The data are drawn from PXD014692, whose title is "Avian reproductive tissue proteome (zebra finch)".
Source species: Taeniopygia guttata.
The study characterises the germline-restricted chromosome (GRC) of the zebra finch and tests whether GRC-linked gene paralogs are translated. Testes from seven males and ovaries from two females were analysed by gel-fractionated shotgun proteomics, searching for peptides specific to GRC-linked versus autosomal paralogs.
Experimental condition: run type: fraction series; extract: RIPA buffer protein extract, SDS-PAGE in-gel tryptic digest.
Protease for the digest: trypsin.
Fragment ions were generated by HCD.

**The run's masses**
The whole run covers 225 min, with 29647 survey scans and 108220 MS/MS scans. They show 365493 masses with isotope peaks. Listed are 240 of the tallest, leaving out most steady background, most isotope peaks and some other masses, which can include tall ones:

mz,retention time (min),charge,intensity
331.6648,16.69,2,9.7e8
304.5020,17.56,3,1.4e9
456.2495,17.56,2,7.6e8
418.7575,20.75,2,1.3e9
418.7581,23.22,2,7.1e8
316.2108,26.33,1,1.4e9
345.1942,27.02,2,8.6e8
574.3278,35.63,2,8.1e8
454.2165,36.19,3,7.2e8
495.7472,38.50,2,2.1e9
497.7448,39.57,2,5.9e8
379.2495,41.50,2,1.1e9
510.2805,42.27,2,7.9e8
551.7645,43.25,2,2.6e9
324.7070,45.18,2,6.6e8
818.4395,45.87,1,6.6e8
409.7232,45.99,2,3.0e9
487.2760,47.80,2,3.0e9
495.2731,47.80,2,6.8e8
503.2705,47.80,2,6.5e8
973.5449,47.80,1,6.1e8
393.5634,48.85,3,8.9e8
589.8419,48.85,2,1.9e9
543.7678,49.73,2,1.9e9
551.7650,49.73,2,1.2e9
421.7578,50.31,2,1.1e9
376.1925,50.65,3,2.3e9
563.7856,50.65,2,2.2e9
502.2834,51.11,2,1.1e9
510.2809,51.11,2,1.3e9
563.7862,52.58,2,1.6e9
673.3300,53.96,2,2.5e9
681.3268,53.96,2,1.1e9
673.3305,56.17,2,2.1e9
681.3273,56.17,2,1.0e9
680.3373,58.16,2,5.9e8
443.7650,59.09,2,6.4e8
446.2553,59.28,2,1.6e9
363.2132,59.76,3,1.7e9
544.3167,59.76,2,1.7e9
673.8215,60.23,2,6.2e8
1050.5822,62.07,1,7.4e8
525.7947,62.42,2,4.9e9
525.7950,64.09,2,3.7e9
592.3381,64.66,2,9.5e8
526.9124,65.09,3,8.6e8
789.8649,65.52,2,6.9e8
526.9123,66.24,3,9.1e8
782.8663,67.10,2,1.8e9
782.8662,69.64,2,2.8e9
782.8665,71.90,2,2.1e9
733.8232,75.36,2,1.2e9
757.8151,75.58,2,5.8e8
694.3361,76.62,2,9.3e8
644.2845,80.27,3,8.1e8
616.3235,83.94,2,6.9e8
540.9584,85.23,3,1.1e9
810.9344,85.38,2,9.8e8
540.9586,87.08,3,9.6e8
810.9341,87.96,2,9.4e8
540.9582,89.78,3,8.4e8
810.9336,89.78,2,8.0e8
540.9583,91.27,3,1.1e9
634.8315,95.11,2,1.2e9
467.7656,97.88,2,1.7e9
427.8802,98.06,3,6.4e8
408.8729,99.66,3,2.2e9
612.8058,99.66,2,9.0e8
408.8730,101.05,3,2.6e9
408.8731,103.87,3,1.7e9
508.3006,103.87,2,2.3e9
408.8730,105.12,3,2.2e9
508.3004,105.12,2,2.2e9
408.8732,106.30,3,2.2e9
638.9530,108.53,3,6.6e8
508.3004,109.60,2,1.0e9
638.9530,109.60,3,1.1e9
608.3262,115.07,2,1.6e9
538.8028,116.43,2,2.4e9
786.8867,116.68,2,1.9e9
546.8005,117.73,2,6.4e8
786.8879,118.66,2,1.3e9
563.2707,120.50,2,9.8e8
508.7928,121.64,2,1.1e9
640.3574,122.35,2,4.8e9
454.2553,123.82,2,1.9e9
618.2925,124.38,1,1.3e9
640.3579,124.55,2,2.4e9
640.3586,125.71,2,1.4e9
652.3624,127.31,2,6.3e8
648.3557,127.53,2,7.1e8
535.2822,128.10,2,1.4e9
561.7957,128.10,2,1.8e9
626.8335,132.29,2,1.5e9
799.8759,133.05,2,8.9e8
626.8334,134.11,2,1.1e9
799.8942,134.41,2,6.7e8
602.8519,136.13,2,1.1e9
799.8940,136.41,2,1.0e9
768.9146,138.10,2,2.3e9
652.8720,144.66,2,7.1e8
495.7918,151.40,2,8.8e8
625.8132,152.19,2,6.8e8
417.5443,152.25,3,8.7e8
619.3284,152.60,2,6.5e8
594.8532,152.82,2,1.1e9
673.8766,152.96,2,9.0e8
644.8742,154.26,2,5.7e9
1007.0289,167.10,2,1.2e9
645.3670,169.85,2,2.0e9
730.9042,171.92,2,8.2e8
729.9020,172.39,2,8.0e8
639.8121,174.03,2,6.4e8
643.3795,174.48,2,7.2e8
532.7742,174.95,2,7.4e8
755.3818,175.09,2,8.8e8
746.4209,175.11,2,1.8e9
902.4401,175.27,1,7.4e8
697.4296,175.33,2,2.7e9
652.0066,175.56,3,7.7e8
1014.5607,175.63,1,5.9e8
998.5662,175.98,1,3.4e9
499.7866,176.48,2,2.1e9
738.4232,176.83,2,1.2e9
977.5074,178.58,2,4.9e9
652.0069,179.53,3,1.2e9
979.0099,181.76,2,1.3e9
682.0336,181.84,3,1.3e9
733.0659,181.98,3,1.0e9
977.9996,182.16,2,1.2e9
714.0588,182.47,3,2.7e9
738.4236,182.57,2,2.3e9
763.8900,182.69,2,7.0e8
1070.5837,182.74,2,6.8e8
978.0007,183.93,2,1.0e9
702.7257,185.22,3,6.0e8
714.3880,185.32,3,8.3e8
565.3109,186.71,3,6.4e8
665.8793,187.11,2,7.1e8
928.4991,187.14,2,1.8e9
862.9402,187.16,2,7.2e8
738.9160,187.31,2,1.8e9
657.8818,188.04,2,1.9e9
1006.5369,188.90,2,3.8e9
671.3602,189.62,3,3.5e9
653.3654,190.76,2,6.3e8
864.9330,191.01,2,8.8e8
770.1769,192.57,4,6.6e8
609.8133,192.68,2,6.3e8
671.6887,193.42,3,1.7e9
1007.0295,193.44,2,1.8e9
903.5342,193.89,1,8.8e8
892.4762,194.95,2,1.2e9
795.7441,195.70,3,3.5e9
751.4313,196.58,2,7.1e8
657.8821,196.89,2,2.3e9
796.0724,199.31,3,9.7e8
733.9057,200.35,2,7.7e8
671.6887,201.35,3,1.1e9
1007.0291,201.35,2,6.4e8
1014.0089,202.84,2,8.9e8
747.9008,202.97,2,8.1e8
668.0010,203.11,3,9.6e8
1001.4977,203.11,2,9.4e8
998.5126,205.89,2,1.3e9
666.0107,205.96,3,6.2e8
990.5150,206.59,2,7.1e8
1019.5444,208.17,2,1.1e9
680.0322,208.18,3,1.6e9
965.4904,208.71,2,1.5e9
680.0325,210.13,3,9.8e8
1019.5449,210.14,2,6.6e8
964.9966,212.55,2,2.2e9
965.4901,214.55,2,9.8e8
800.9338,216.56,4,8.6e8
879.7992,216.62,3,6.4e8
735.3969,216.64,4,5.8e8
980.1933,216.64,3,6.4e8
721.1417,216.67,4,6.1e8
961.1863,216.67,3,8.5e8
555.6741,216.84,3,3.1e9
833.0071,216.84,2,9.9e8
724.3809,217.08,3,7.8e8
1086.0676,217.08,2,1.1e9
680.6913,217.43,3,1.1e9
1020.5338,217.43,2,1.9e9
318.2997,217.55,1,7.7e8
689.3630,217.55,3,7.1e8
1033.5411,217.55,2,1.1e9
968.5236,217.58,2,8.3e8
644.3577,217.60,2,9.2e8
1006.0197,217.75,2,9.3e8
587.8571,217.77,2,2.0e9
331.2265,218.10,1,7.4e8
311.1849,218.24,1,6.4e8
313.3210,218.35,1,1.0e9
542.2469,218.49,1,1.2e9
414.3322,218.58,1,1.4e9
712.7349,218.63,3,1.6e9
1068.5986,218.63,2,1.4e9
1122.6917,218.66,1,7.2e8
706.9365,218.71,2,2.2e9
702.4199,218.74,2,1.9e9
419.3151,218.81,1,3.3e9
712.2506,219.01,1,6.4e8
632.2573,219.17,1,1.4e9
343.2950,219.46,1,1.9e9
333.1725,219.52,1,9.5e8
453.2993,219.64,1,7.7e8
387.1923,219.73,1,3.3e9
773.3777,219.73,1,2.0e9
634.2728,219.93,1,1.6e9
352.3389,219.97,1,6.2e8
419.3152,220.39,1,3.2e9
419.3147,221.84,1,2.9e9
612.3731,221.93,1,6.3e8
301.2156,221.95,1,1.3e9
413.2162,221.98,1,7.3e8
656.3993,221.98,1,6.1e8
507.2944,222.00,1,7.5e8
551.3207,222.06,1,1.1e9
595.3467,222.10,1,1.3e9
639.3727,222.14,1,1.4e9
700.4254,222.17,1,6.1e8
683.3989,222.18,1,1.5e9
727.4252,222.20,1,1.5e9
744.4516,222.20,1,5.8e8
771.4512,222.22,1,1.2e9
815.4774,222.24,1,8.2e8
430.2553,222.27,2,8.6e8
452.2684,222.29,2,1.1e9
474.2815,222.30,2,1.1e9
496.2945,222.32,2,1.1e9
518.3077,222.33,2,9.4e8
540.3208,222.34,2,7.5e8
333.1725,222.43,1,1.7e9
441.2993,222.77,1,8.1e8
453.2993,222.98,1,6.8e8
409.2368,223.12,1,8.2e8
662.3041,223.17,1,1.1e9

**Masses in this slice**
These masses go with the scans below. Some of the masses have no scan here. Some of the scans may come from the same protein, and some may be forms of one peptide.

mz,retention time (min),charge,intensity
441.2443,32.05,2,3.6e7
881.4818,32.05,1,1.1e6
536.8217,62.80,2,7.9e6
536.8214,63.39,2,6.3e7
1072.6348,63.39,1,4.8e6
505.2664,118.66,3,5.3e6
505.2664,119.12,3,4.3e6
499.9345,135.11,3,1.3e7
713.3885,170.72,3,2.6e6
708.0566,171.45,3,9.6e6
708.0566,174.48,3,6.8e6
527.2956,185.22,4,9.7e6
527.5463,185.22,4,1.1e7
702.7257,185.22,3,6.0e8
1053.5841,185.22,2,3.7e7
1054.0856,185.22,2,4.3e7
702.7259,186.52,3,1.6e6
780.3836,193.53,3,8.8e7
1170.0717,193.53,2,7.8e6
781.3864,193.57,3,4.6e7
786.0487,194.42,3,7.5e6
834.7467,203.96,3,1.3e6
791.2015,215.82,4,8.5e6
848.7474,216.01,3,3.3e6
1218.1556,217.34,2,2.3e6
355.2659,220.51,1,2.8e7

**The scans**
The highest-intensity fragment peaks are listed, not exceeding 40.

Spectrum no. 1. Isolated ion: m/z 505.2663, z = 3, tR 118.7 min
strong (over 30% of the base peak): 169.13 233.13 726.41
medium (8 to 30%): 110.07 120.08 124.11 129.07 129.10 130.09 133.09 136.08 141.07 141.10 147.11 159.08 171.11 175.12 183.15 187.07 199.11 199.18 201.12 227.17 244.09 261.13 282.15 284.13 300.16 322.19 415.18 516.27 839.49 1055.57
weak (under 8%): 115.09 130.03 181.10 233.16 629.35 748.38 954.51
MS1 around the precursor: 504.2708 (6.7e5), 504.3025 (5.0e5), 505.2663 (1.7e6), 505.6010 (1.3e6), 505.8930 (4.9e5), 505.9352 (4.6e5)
Peaks accounted for: 233.13 a2 | 726.41 y6 | 415.18 int PTTD | 120.08 immonium F | 175.12 y1 | 171.11 int LG | 516.27 y4 | 199.11 int PT | 1055.57 y9 | 839.49 y7 | 322.19 y2 | 261.13 b2 | 110.07 immonium H | 282.15 int PTT-H2O | 300.16 int PTT | 629.35 y5 | 181.10 int PT-H2O | 954.51 y8
Proposed peptide: M(ox)IPTTDLPLGHFR (99%)
From: Cytochrome c oxidase subunit 2 (COX2, Q27GW5)

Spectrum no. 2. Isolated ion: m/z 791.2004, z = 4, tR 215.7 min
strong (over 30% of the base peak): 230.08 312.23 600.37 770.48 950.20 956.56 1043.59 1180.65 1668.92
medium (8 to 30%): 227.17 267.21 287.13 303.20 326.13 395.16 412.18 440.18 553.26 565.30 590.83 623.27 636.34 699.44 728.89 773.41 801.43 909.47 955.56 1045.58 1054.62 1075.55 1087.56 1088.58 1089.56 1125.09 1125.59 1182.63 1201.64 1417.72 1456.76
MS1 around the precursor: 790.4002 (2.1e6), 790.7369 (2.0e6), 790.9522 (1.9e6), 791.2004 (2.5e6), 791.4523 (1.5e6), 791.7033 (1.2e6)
Peaks accounted for: 600.37 y6 | 1043.59 y10 | 956.56 y9 | 1180.65 y11 | 950.20 y27^3 | 312.23 b3 | 770.48 y8 | 303.20 y3 | 699.44 y7 | 590.83 y11^2 | 1054.62 b10 | 565.30 y16^3
Proposed peptide: VVIPTSSTIRVIVTADDVLHSWAVPSLGVK isolated at M+2 (90%)
From: Cytochrome c oxidase subunit 2 (COX2, Q27GW5)

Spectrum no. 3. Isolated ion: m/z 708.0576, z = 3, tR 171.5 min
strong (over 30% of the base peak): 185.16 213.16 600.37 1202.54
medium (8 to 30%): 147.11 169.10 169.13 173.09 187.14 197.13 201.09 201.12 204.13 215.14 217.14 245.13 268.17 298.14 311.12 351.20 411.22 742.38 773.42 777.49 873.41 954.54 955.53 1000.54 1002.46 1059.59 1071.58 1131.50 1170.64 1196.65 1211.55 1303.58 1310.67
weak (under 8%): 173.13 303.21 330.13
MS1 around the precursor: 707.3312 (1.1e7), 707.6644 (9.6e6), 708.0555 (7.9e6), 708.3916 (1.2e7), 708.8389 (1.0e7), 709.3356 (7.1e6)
Peaks accounted for: 185.16 a2 | 213.16 b2 | 600.37 y6 | 954.54 y9-H2O | 1196.65 y11 | 955.53 y9-NH3 | 147.11 y1 | 1059.59 y10 | 268.17 int AVP | 330.13 int DDV | 303.21 y3
Proposed peptide: VIVTADDVLHSW(ox)AVPSLGVK (35%)
From: Cytochrome c oxidase subunit 2 (COX2, Q27GW5), if the peptide is right

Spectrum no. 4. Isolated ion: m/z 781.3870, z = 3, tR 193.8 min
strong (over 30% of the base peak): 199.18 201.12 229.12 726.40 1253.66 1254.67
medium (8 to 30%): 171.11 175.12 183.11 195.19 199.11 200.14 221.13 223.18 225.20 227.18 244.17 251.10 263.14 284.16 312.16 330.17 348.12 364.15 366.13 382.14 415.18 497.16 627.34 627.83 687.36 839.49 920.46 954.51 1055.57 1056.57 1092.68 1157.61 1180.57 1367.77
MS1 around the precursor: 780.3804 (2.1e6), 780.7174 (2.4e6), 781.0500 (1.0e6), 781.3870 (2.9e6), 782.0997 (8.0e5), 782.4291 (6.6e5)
Peaks accounted for: 1254.67 y11+i | 201.12 a2 | 1253.66 y11 | 726.40 y6 | 229.12 b2 | 312.16 b3-H2O | 839.49 y7 | 330.17 b3 | 366.13 int DSY | 415.18 int PTTD | 175.12 y1 | 348.12 int DSY-H2O | 251.10 int SY | 171.11 int LG | 382.14 int SYM | 627.83 y11^2+i | 1056.57 y9+i | 627.34 y11^2 | 1055.57 y9 | 364.15 int TFD | 954.51 y8 | 199.11 int PT
Proposed peptide: DLTFDSYMIPTTDLPLGHFR isolated at M+3 (90%)
From: Cytochrome c oxidase subunit 2 (COX2, Q27GW5)

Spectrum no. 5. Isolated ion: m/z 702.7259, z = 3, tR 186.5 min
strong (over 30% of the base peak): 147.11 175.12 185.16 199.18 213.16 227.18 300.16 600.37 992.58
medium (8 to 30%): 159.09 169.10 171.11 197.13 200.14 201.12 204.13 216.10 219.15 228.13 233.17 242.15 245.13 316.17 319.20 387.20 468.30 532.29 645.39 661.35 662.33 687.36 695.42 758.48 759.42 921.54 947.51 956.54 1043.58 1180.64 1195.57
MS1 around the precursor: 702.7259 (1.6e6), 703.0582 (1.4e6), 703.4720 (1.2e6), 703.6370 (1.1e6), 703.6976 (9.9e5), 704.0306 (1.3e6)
Peaks accounted for: 185.16 a2 | 213.16 b2 | 600.37 y6 | 147.11 y1 | 532.29 b10^2 | 159.09 immonium W | 1043.58 y10 | 1180.64 y11 | 947.51 y18^2 | 956.54 y9
Proposed peptide: VIVTADDVLHSWAVPSLGVK (90%)
From: Cytochrome c oxidase subunit 2 (COX2, Q27GW5)

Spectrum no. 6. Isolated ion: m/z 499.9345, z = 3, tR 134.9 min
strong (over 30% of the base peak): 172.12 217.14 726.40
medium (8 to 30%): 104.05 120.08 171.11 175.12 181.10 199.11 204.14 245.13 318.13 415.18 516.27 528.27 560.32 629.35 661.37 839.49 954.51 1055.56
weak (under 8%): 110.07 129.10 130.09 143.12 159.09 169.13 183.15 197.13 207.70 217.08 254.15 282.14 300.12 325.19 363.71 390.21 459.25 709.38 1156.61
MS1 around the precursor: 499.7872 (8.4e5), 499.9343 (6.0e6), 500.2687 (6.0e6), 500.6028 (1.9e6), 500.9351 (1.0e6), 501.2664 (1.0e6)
Relative to scan 1, the neutral mass is about 16.00 Da lighter. Shared peaks include scan 1's y1, y4, y5, y6, y7, y8 and y9. Shifted by that mass: that scan's b2 to 245.13.
Peaks accounted for: 217.14 a2 | 726.40 y6 | 415.18 int PTTD | 171.11 int LG | 516.27 y4 | 104.05 immonium M | 120.08 immonium F | 199.11 int PT | 528.27 int PTTDL | 245.13 b2 | 839.49 y7 | 175.12 y1 | 318.13 int TTD | 1055.56 y9 | 629.35 y5 | 181.10 int PT-H2O | 954.51 y8 | 1156.61 y10 | 459.25 y3 | 110.07 immonium H | 217.08 int TD | 300.12 int TTD-H2O | 143.12 int LG-CO | 709.38 y6-NH3 | 363.71 y6^2
Proposed peptide: MIPTTDLPLGHFR (99%)
From: Cytochrome c oxidase subunit 2 (COX2, Q27GW5)

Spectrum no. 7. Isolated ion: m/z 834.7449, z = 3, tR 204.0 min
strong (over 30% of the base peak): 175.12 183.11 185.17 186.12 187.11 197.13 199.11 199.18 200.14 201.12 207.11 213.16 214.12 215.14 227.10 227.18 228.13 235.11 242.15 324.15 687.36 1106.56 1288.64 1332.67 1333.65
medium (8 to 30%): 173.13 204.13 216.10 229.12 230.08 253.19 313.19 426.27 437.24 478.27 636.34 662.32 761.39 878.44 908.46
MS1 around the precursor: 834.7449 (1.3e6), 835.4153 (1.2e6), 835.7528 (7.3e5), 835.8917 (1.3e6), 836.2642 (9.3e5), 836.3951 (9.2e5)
Peaks accounted for: 175.12 y1 | 1106.56 y9 | 1332.67 y11 | 761.39 y6 | 908.46 y7
Proposed peptide: AAELDFSPPEIPEPTFMENVLR (60%)
From: SRC proto-oncogene, non-receptor tyrosine kinase (MANBAL, A0A674GDN6), if the peptide is right

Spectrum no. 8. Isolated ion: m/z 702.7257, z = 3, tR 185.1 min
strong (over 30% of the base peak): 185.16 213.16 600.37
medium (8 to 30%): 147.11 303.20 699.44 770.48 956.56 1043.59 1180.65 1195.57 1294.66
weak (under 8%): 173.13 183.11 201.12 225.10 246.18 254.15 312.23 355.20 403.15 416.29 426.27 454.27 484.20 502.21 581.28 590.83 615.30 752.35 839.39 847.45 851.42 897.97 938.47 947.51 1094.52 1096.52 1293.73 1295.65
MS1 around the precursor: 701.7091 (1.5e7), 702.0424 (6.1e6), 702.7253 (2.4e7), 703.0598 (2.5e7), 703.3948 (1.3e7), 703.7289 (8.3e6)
The same precursor as scan 5. Shared peaks include scan 5's b2, y1, y6, y9, y10, y11 and y18^2.
Peaks accounted for: 185.16 a2 | 213.16 b2 | 600.37 y6 | 1043.59 y10 | 1180.65 y11 | 303.20 y3 | 770.48 y8 | 956.56 y9 | 147.11 y1 | 699.44 y7 | 201.12 int VT | 947.51 y18^2 | 897.97 y17^2 | 1293.73 y12 | 355.20 int AVPS | 173.13 int VT-CO | 312.23 b3 | 847.45 y16^2 | 416.29 y4 | 403.15 int TADD | 454.27 int PSLGV | 183.11 int VT-H2O | 246.18 y2 | 225.10 int HS | 590.83 y11^2
Proposed peptide: VIVTADDVLHSWAVPSLGVK (99%)
From: Cytochrome c oxidase subunit 2 (COX2, Q27GW5)

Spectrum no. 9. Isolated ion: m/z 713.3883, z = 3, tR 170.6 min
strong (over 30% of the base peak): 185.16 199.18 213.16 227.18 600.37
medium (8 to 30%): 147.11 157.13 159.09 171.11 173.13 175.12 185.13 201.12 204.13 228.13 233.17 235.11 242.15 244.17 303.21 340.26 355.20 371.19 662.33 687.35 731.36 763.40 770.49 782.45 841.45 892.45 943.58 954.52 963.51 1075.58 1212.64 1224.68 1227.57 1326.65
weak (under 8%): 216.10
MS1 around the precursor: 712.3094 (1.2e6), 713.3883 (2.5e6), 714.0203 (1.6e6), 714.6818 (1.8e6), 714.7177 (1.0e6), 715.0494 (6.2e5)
Peaks accounted for: 185.16 a2 | 213.16 b2 | 600.37 y6 | 147.11 y1 | 201.12 int VT | 159.09 immonium W | 1075.58 y10 | 963.51 y18^2 | 1212.64 y11 | 173.13 int VT-CO | 303.21 y3 | 355.20 int AVPS | 171.11 int AV
Proposed peptide: VIVTADDVLHSW(diox)AVPSLGVK (35%)
From: Cytochrome c oxidase subunit 2 (COX2, Q27GW5), if the peptide is right

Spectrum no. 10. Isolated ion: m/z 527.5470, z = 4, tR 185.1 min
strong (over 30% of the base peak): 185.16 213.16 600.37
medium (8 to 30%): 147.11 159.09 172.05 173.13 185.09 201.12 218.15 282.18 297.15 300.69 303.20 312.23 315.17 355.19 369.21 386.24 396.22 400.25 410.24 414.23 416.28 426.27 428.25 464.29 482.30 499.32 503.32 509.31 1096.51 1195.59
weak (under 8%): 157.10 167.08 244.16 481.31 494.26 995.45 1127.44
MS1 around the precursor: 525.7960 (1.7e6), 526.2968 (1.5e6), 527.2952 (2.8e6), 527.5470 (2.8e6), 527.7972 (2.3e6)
Peaks accounted for: 185.16 a2 | 600.37 y6 | 213.16 b2 | 147.11 y1 | 201.12 int VT | 503.32 y5 | 355.19 int AVPS | 303.20 y3 | 173.13 int VT-CO | 159.09 immonium W | 416.28 y4 | 312.23 b3 | 185.09 int PS | 300.69 y6^2 | 157.10 int GV | 167.08 int PS-H2O
Proposed peptide: VIVTADDVLHSWAVPSLGVK isolated at M+1 (90%)
From: Cytochrome c oxidase subunit 2 (COX2, Q27GW5)

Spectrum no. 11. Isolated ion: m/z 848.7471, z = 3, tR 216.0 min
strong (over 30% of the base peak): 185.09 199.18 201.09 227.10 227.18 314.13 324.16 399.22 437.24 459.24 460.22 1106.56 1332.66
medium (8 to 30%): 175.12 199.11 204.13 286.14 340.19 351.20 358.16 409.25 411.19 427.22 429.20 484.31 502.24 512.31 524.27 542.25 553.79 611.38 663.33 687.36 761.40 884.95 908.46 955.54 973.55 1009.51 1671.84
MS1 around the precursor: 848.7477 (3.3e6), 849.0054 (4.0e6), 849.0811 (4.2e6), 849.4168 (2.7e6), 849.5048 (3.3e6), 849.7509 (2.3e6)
Peaks accounted for: 1332.66 y11 | 314.13 b3 | 1106.56 y9 | 399.22 a4 | 185.09 b2 | 201.09 int AE | 227.10 int PE | 324.16 int PPE | 437.24 int PPEI | 427.22 b4 | 199.11 int PT | 286.14 a3 | 884.95 y15^2 | 542.25 b5 | 429.20 int AELD | 908.46 y7 | 411.19 int SPPE | 761.40 y6 | 663.33 int PPEIPE | 175.12 y1 | 1009.51 y8 | 553.79 y9^2 | 340.19 int PEI | 1671.84 y14 | 358.16 int ELD
Proposed peptide: (ac)-AAELDFSPPEIPEPTFMENVLR (99%)
From: SRC proto-oncogene, non-receptor tyrosine kinase (MANBAL, A0A674GDN6)

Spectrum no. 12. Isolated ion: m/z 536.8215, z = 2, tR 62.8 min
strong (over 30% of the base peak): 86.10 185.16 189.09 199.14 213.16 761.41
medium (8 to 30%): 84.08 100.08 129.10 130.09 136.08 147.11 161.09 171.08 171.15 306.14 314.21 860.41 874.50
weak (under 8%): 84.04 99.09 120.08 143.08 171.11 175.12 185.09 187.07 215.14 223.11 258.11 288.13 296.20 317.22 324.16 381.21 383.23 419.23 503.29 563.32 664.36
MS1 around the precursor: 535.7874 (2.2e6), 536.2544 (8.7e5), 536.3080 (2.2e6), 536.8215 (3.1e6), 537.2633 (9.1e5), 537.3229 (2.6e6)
Peaks accounted for: 86.10 immonium L/I | 199.14 b2 | 761.41 y7 | 171.15 a2 | 874.50 y8 | 664.36 y6 | 563.32 y5 | 381.21 y7^2 | 175.12 y1
Proposed peptide: VVIPTSSTIR (99%)
From: Cytochrome c oxidase subunit 2 (COX2, Q27GW5)

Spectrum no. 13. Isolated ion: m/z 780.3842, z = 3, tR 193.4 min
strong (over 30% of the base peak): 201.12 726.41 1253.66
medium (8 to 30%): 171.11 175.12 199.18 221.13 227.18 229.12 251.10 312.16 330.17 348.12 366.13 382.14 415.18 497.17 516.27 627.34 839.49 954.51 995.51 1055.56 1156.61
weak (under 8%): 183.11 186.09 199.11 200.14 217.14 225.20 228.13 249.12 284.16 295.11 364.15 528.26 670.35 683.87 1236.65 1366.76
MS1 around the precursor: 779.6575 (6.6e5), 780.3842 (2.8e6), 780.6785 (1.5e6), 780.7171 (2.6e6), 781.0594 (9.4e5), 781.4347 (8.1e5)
Relative to scan 6, this peptide measures about 841.35 Da heavier. Recurring here: scan 6's y1, y4, y6, y7, y8, y9 and y10.
Peaks accounted for: 1253.66 y11 | 201.12 a2 | 726.41 y6 | 229.12 b2 | 839.49 y7 | 312.16 b3-H2O | 366.13 int DSY | 221.13 int TF-CO | 627.34 y11^2 | 330.17 b3 | 415.18 int PTTD | 1055.56 y9 | 1156.61 y10 | 251.10 int SY | 348.12 int DSY-H2O | 497.17 int DSYM | 171.11 int LG | 382.14 int SYM | 954.51 y8 | 516.27 y4 | 175.12 y1 | 199.11 int PT | 249.12 int TF | 364.15 int TFD | 295.11 int YM | 1366.76 y12 | 683.87 y12^2 | 1236.65 y11-NH3
Proposed peptide: DLTFDSYMIPTTDLPLGHFR (99%)
From: Cytochrome c oxidase subunit 2 (COX2, Q27GW5)

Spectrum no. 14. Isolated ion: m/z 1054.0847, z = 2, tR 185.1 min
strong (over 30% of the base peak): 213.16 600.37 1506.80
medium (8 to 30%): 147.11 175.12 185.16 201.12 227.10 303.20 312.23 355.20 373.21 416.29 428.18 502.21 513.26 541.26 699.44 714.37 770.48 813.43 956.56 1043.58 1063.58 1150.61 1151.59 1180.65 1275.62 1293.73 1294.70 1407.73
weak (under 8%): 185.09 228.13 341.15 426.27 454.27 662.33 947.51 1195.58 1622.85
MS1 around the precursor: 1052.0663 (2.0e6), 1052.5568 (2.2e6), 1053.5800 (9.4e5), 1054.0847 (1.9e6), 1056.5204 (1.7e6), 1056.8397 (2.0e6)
Peaks accounted for: 600.37 y6 | 213.16 b2 | 1506.80 b14 | 185.16 a2 | 1180.65 y11 | 1043.58 y10 | 303.20 y3 | 147.11 y1 | 1407.73 b13 | 714.37 b7 | 1293.73 y12 | 699.44 y7 | 1063.58 b10 | 355.20 int AVPS | 1150.61 b11 | 956.56 y9 | 770.48 y8 | 813.43 b8 | 312.23 b3 | 201.12 int VT | 416.29 y4 | 185.09 int PS | 1622.85 y15 | 947.51 y18^2
Proposed peptide: VIVTADDVLHSWAVPSLGVK isolated at M+1 (99%)
From: Cytochrome c oxidase subunit 2 (COX2, Q27GW5)

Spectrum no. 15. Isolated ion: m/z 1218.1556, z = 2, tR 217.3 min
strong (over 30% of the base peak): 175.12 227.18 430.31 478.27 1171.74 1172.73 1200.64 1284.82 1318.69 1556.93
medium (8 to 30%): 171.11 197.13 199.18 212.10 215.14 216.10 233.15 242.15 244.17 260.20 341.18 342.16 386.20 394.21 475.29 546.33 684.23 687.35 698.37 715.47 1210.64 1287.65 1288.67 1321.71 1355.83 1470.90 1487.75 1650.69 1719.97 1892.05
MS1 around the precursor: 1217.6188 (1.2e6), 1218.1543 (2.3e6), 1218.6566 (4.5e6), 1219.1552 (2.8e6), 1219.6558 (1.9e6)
Peaks accounted for: 1171.74 y11 | 1284.82 y12 | 430.31 y4 | 1556.93 y15 | 386.20 b5 | 1892.05 y18 | 1719.97 y16 | 715.47 y7 | 1355.83 y13 | 260.20 y2 | 171.11 b2 | 216.10 int SGA
Proposed peptide: AVSGASAGDYSNAIETLLTAIAVIK (90%)
From: Cleavage and polyadenylation specific factor 7 (CPSF7, H0Z7Z8)

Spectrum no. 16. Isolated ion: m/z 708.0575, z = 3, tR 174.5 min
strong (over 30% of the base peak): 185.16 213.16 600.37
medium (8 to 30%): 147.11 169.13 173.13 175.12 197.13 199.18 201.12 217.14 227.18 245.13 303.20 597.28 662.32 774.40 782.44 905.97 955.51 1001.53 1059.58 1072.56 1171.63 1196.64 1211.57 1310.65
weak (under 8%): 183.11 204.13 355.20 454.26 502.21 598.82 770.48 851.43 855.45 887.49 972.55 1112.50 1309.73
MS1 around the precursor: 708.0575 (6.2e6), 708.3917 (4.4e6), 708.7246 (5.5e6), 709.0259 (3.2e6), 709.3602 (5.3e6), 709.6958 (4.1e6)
Compared with scan 5, the neutral mass is about 15.99 Da heavier. Shared peaks include scan 5's b2, y1 and y6. Moved by the same mass, divided by the ion's charge: that scan's y9 to 972.55, y10 to 1059.58, y11 to 1196.64, y18^2 to 955.51.
Peaks accounted for: 185.16 a2 | 213.16 b2 | 600.37 y6 | 1059.58 y10 | 147.11 y1 | 1196.64 y11 | 955.51 y18^2 | 169.13 int VP-CO | 201.12 int VT | 905.97 y17^2 | 303.20 y3 | 173.13 int VT-CO | 197.13 int VP | 972.55 y9 | 355.20 int AVPS | 598.82 y11^2 | 1309.73 y12 | 770.48 y8 | 855.45 y16^2 | 454.26 int PSLGV | 183.11 int VT-H2O
Proposed peptide: VIVTADDVLHSW(ox)AVPSLGVK (90%)
From: Cytochrome c oxidase subunit 2 (COX2, Q27GW5)

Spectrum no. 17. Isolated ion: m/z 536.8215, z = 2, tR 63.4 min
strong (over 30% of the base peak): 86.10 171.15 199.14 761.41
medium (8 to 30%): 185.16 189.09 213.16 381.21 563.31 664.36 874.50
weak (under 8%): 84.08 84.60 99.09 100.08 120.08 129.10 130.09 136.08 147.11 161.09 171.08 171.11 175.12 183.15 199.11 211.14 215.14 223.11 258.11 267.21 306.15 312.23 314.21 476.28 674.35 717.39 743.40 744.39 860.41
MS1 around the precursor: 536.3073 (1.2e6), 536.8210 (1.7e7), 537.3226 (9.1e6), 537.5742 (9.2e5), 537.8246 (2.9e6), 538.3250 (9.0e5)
The same precursor as scan 12. Shared peaks include scan 12's b2, y1, y5, y6, y7, y7^2 and y8.
Peaks accounted for: 199.14 b2 | 761.41 y7 | 86.10 immonium L/I | 171.15 a2 | 185.16 int VI-CO | 213.16 int VI | 874.50 y8 | 664.36 y6 | 563.31 y5 | 381.21 y7^2 | 189.09 int TS | 171.11 int PT-CO | 175.12 y1 | 199.11 int PT | 743.40 y7-H2O | 171.08 int TS-H2O | 744.39 y7-NH3 | 312.23 b3 | 476.28 y4 | 215.14 int TI | 183.15 int IP-CO | 211.14 int IP | 161.09 int TS-CO
Proposed peptide: VVIPTSSTIR (99%)
From: Cytochrome c oxidase subunit 2 (COX2, Q27GW5)

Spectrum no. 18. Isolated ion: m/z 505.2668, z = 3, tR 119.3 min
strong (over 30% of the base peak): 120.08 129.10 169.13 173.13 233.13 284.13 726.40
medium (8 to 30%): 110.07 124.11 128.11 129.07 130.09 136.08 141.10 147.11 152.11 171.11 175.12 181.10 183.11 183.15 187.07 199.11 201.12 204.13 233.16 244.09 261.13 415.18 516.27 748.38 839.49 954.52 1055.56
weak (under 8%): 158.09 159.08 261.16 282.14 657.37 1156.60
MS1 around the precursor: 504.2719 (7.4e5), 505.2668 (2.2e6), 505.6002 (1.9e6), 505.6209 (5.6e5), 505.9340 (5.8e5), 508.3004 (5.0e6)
The same precursor as scan 1. Recurring here: scan 1's b2, y1, y4, y6, y7 and y8.
Peaks accounted for: 233.13 a2 | 120.08 immonium F | 726.40 y6 | 171.11 int LG | 415.18 int PTTD | 175.12 y1 | 110.07 immonium H | 199.11 int PT | 839.49 y7 | 516.27 y4 | 261.13 b2 | 1055.56 b10 | 181.10 int PT-H2O | 954.52 y8 | 1156.60 y10 | 158.09 y1-NH3
Proposed peptide: M(ox)IPTTDLPLGHFR (98%)
From: Cytochrome c oxidase subunit 2 (COX2, Q27GW5)

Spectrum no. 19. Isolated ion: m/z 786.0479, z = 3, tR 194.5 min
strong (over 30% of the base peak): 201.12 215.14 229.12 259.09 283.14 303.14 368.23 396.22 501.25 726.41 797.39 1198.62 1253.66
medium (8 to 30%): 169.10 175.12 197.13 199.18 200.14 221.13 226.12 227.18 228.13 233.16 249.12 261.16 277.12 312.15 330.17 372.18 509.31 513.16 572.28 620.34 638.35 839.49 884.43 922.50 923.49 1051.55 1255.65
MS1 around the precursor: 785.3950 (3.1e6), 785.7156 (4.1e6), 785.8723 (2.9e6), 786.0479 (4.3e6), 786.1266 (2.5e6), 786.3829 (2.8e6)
Peaks accounted for: 201.12 a2 | 1253.66 y11 | 726.41 y6 | 229.12 b2 | 839.49 y7 | 330.17 b3 | 312.15 b3-H2O | 175.12 y1 | 513.16 int DSYM(ox)
Proposed peptide: DLTFDSYM(ox)IPTTDLPLGHFR isolated at M+1 (90%)
From: Cytochrome c oxidase subunit 2 (COX2, Q27GW5)

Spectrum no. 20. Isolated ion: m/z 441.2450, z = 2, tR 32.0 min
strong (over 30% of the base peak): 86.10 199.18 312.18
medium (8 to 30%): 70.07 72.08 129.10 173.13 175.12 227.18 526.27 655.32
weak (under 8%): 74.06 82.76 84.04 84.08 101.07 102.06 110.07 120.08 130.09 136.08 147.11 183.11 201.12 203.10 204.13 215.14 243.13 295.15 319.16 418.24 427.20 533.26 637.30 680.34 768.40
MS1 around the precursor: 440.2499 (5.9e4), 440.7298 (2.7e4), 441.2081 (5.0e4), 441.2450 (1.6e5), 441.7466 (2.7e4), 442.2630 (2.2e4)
Peaks accounted for: 86.10 immonium L/I | 199.18 a2 | 312.18 y2 | 655.32 y5 | 227.18 b2 | 175.12 y1 | 526.27 y4 | 72.08 immonium V | 768.40 y6 | 110.07 immonium H | 215.14 int LE-CO | 243.13 int LE | 427.20 y3 | 102.06 immonium E | 637.30 y5-H2O | 295.15 y2-NH3 | 84.04 immonium E-H2O
Proposed peptide: LLEVDHR (99%)
From: Cytochrome c oxidase subunit 2 (COX2, Q27GW5)

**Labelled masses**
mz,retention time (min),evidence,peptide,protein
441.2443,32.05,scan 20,LLEVDHR,COX2
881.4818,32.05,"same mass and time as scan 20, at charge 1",LLEVDHR,COX2
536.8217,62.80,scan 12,VVIPTSSTIR,COX2
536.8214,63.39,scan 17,VVIPTSSTIR,COX2
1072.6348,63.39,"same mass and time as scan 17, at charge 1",VVIPTSSTIR,COX2
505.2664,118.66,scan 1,M(ox)IPTTDLPLGHFR,COX2
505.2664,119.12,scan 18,M(ox)IPTTDLPLGHFR,COX2
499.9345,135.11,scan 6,MIPTTDLPLGHFR,COX2
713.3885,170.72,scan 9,VIVTADDVLHSW(diox)AVPSLGVK (only a guess),"COX2, if the peptide is right"
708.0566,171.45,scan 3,VIVTADDVLHSW(ox)AVPSLGVK (only a guess),"COX2, if the peptide is right"
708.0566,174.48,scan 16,VIVTADDVLHSW(ox)AVPSLGVK,COX2
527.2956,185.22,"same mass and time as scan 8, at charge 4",VIVTADDVLHSWAVPSLGVK,COX2
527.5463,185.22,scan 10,VIVTADDVLHSWAVPSLGVK isolated at M+1,COX2
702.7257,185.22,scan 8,VIVTADDVLHSWAVPSLGVK,COX2
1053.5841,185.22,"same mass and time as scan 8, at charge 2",VIVTADDVLHSWAVPSLGVK,COX2
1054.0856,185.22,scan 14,VIVTADDVLHSWAVPSLGVK isolated at M+1,COX2
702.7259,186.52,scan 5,VIVTADDVLHSWAVPSLGVK,COX2
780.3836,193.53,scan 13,DLTFDSYMIPTTDLPLGHFR,COX2
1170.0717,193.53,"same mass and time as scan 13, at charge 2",DLTFDSYMIPTTDLPLGHFR,COX2
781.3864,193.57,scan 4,DLTFDSYMIPTTDLPLGHFR isolated at M+3,COX2
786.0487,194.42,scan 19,DLTFDSYM(ox)IPTTDLPLGHFR isolated at M+1,COX2
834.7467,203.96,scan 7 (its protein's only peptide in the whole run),AAELDFSPPEIPEPTFMENVLR (uncertain),"MANBAL, if the peptide is right (rests on one peptide)"
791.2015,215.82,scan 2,VVIPTSSTIRVIVTADDVLHSWAVPSLGVK isolated at M+2,COX2
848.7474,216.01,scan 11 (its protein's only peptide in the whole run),(ac)-AAELDFSPPEIPEPTFMENVLR,MANBAL (rests on one peptide)
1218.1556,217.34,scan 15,AVSGASAGDYSNAIETLLTAIAVIK,CPSF7
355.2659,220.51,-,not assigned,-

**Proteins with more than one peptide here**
- Scans 1, 2, 4, 5, 6, 8, 10, 12, 13, 14, 16, 17, 18, 19 and 20: 6 peptides of Cytochrome c oxidase subunit 2 (COX2, Q27GW5). These scans cover residues 114-170 of its 227 residues. Scans 3 and 9 may belong here too.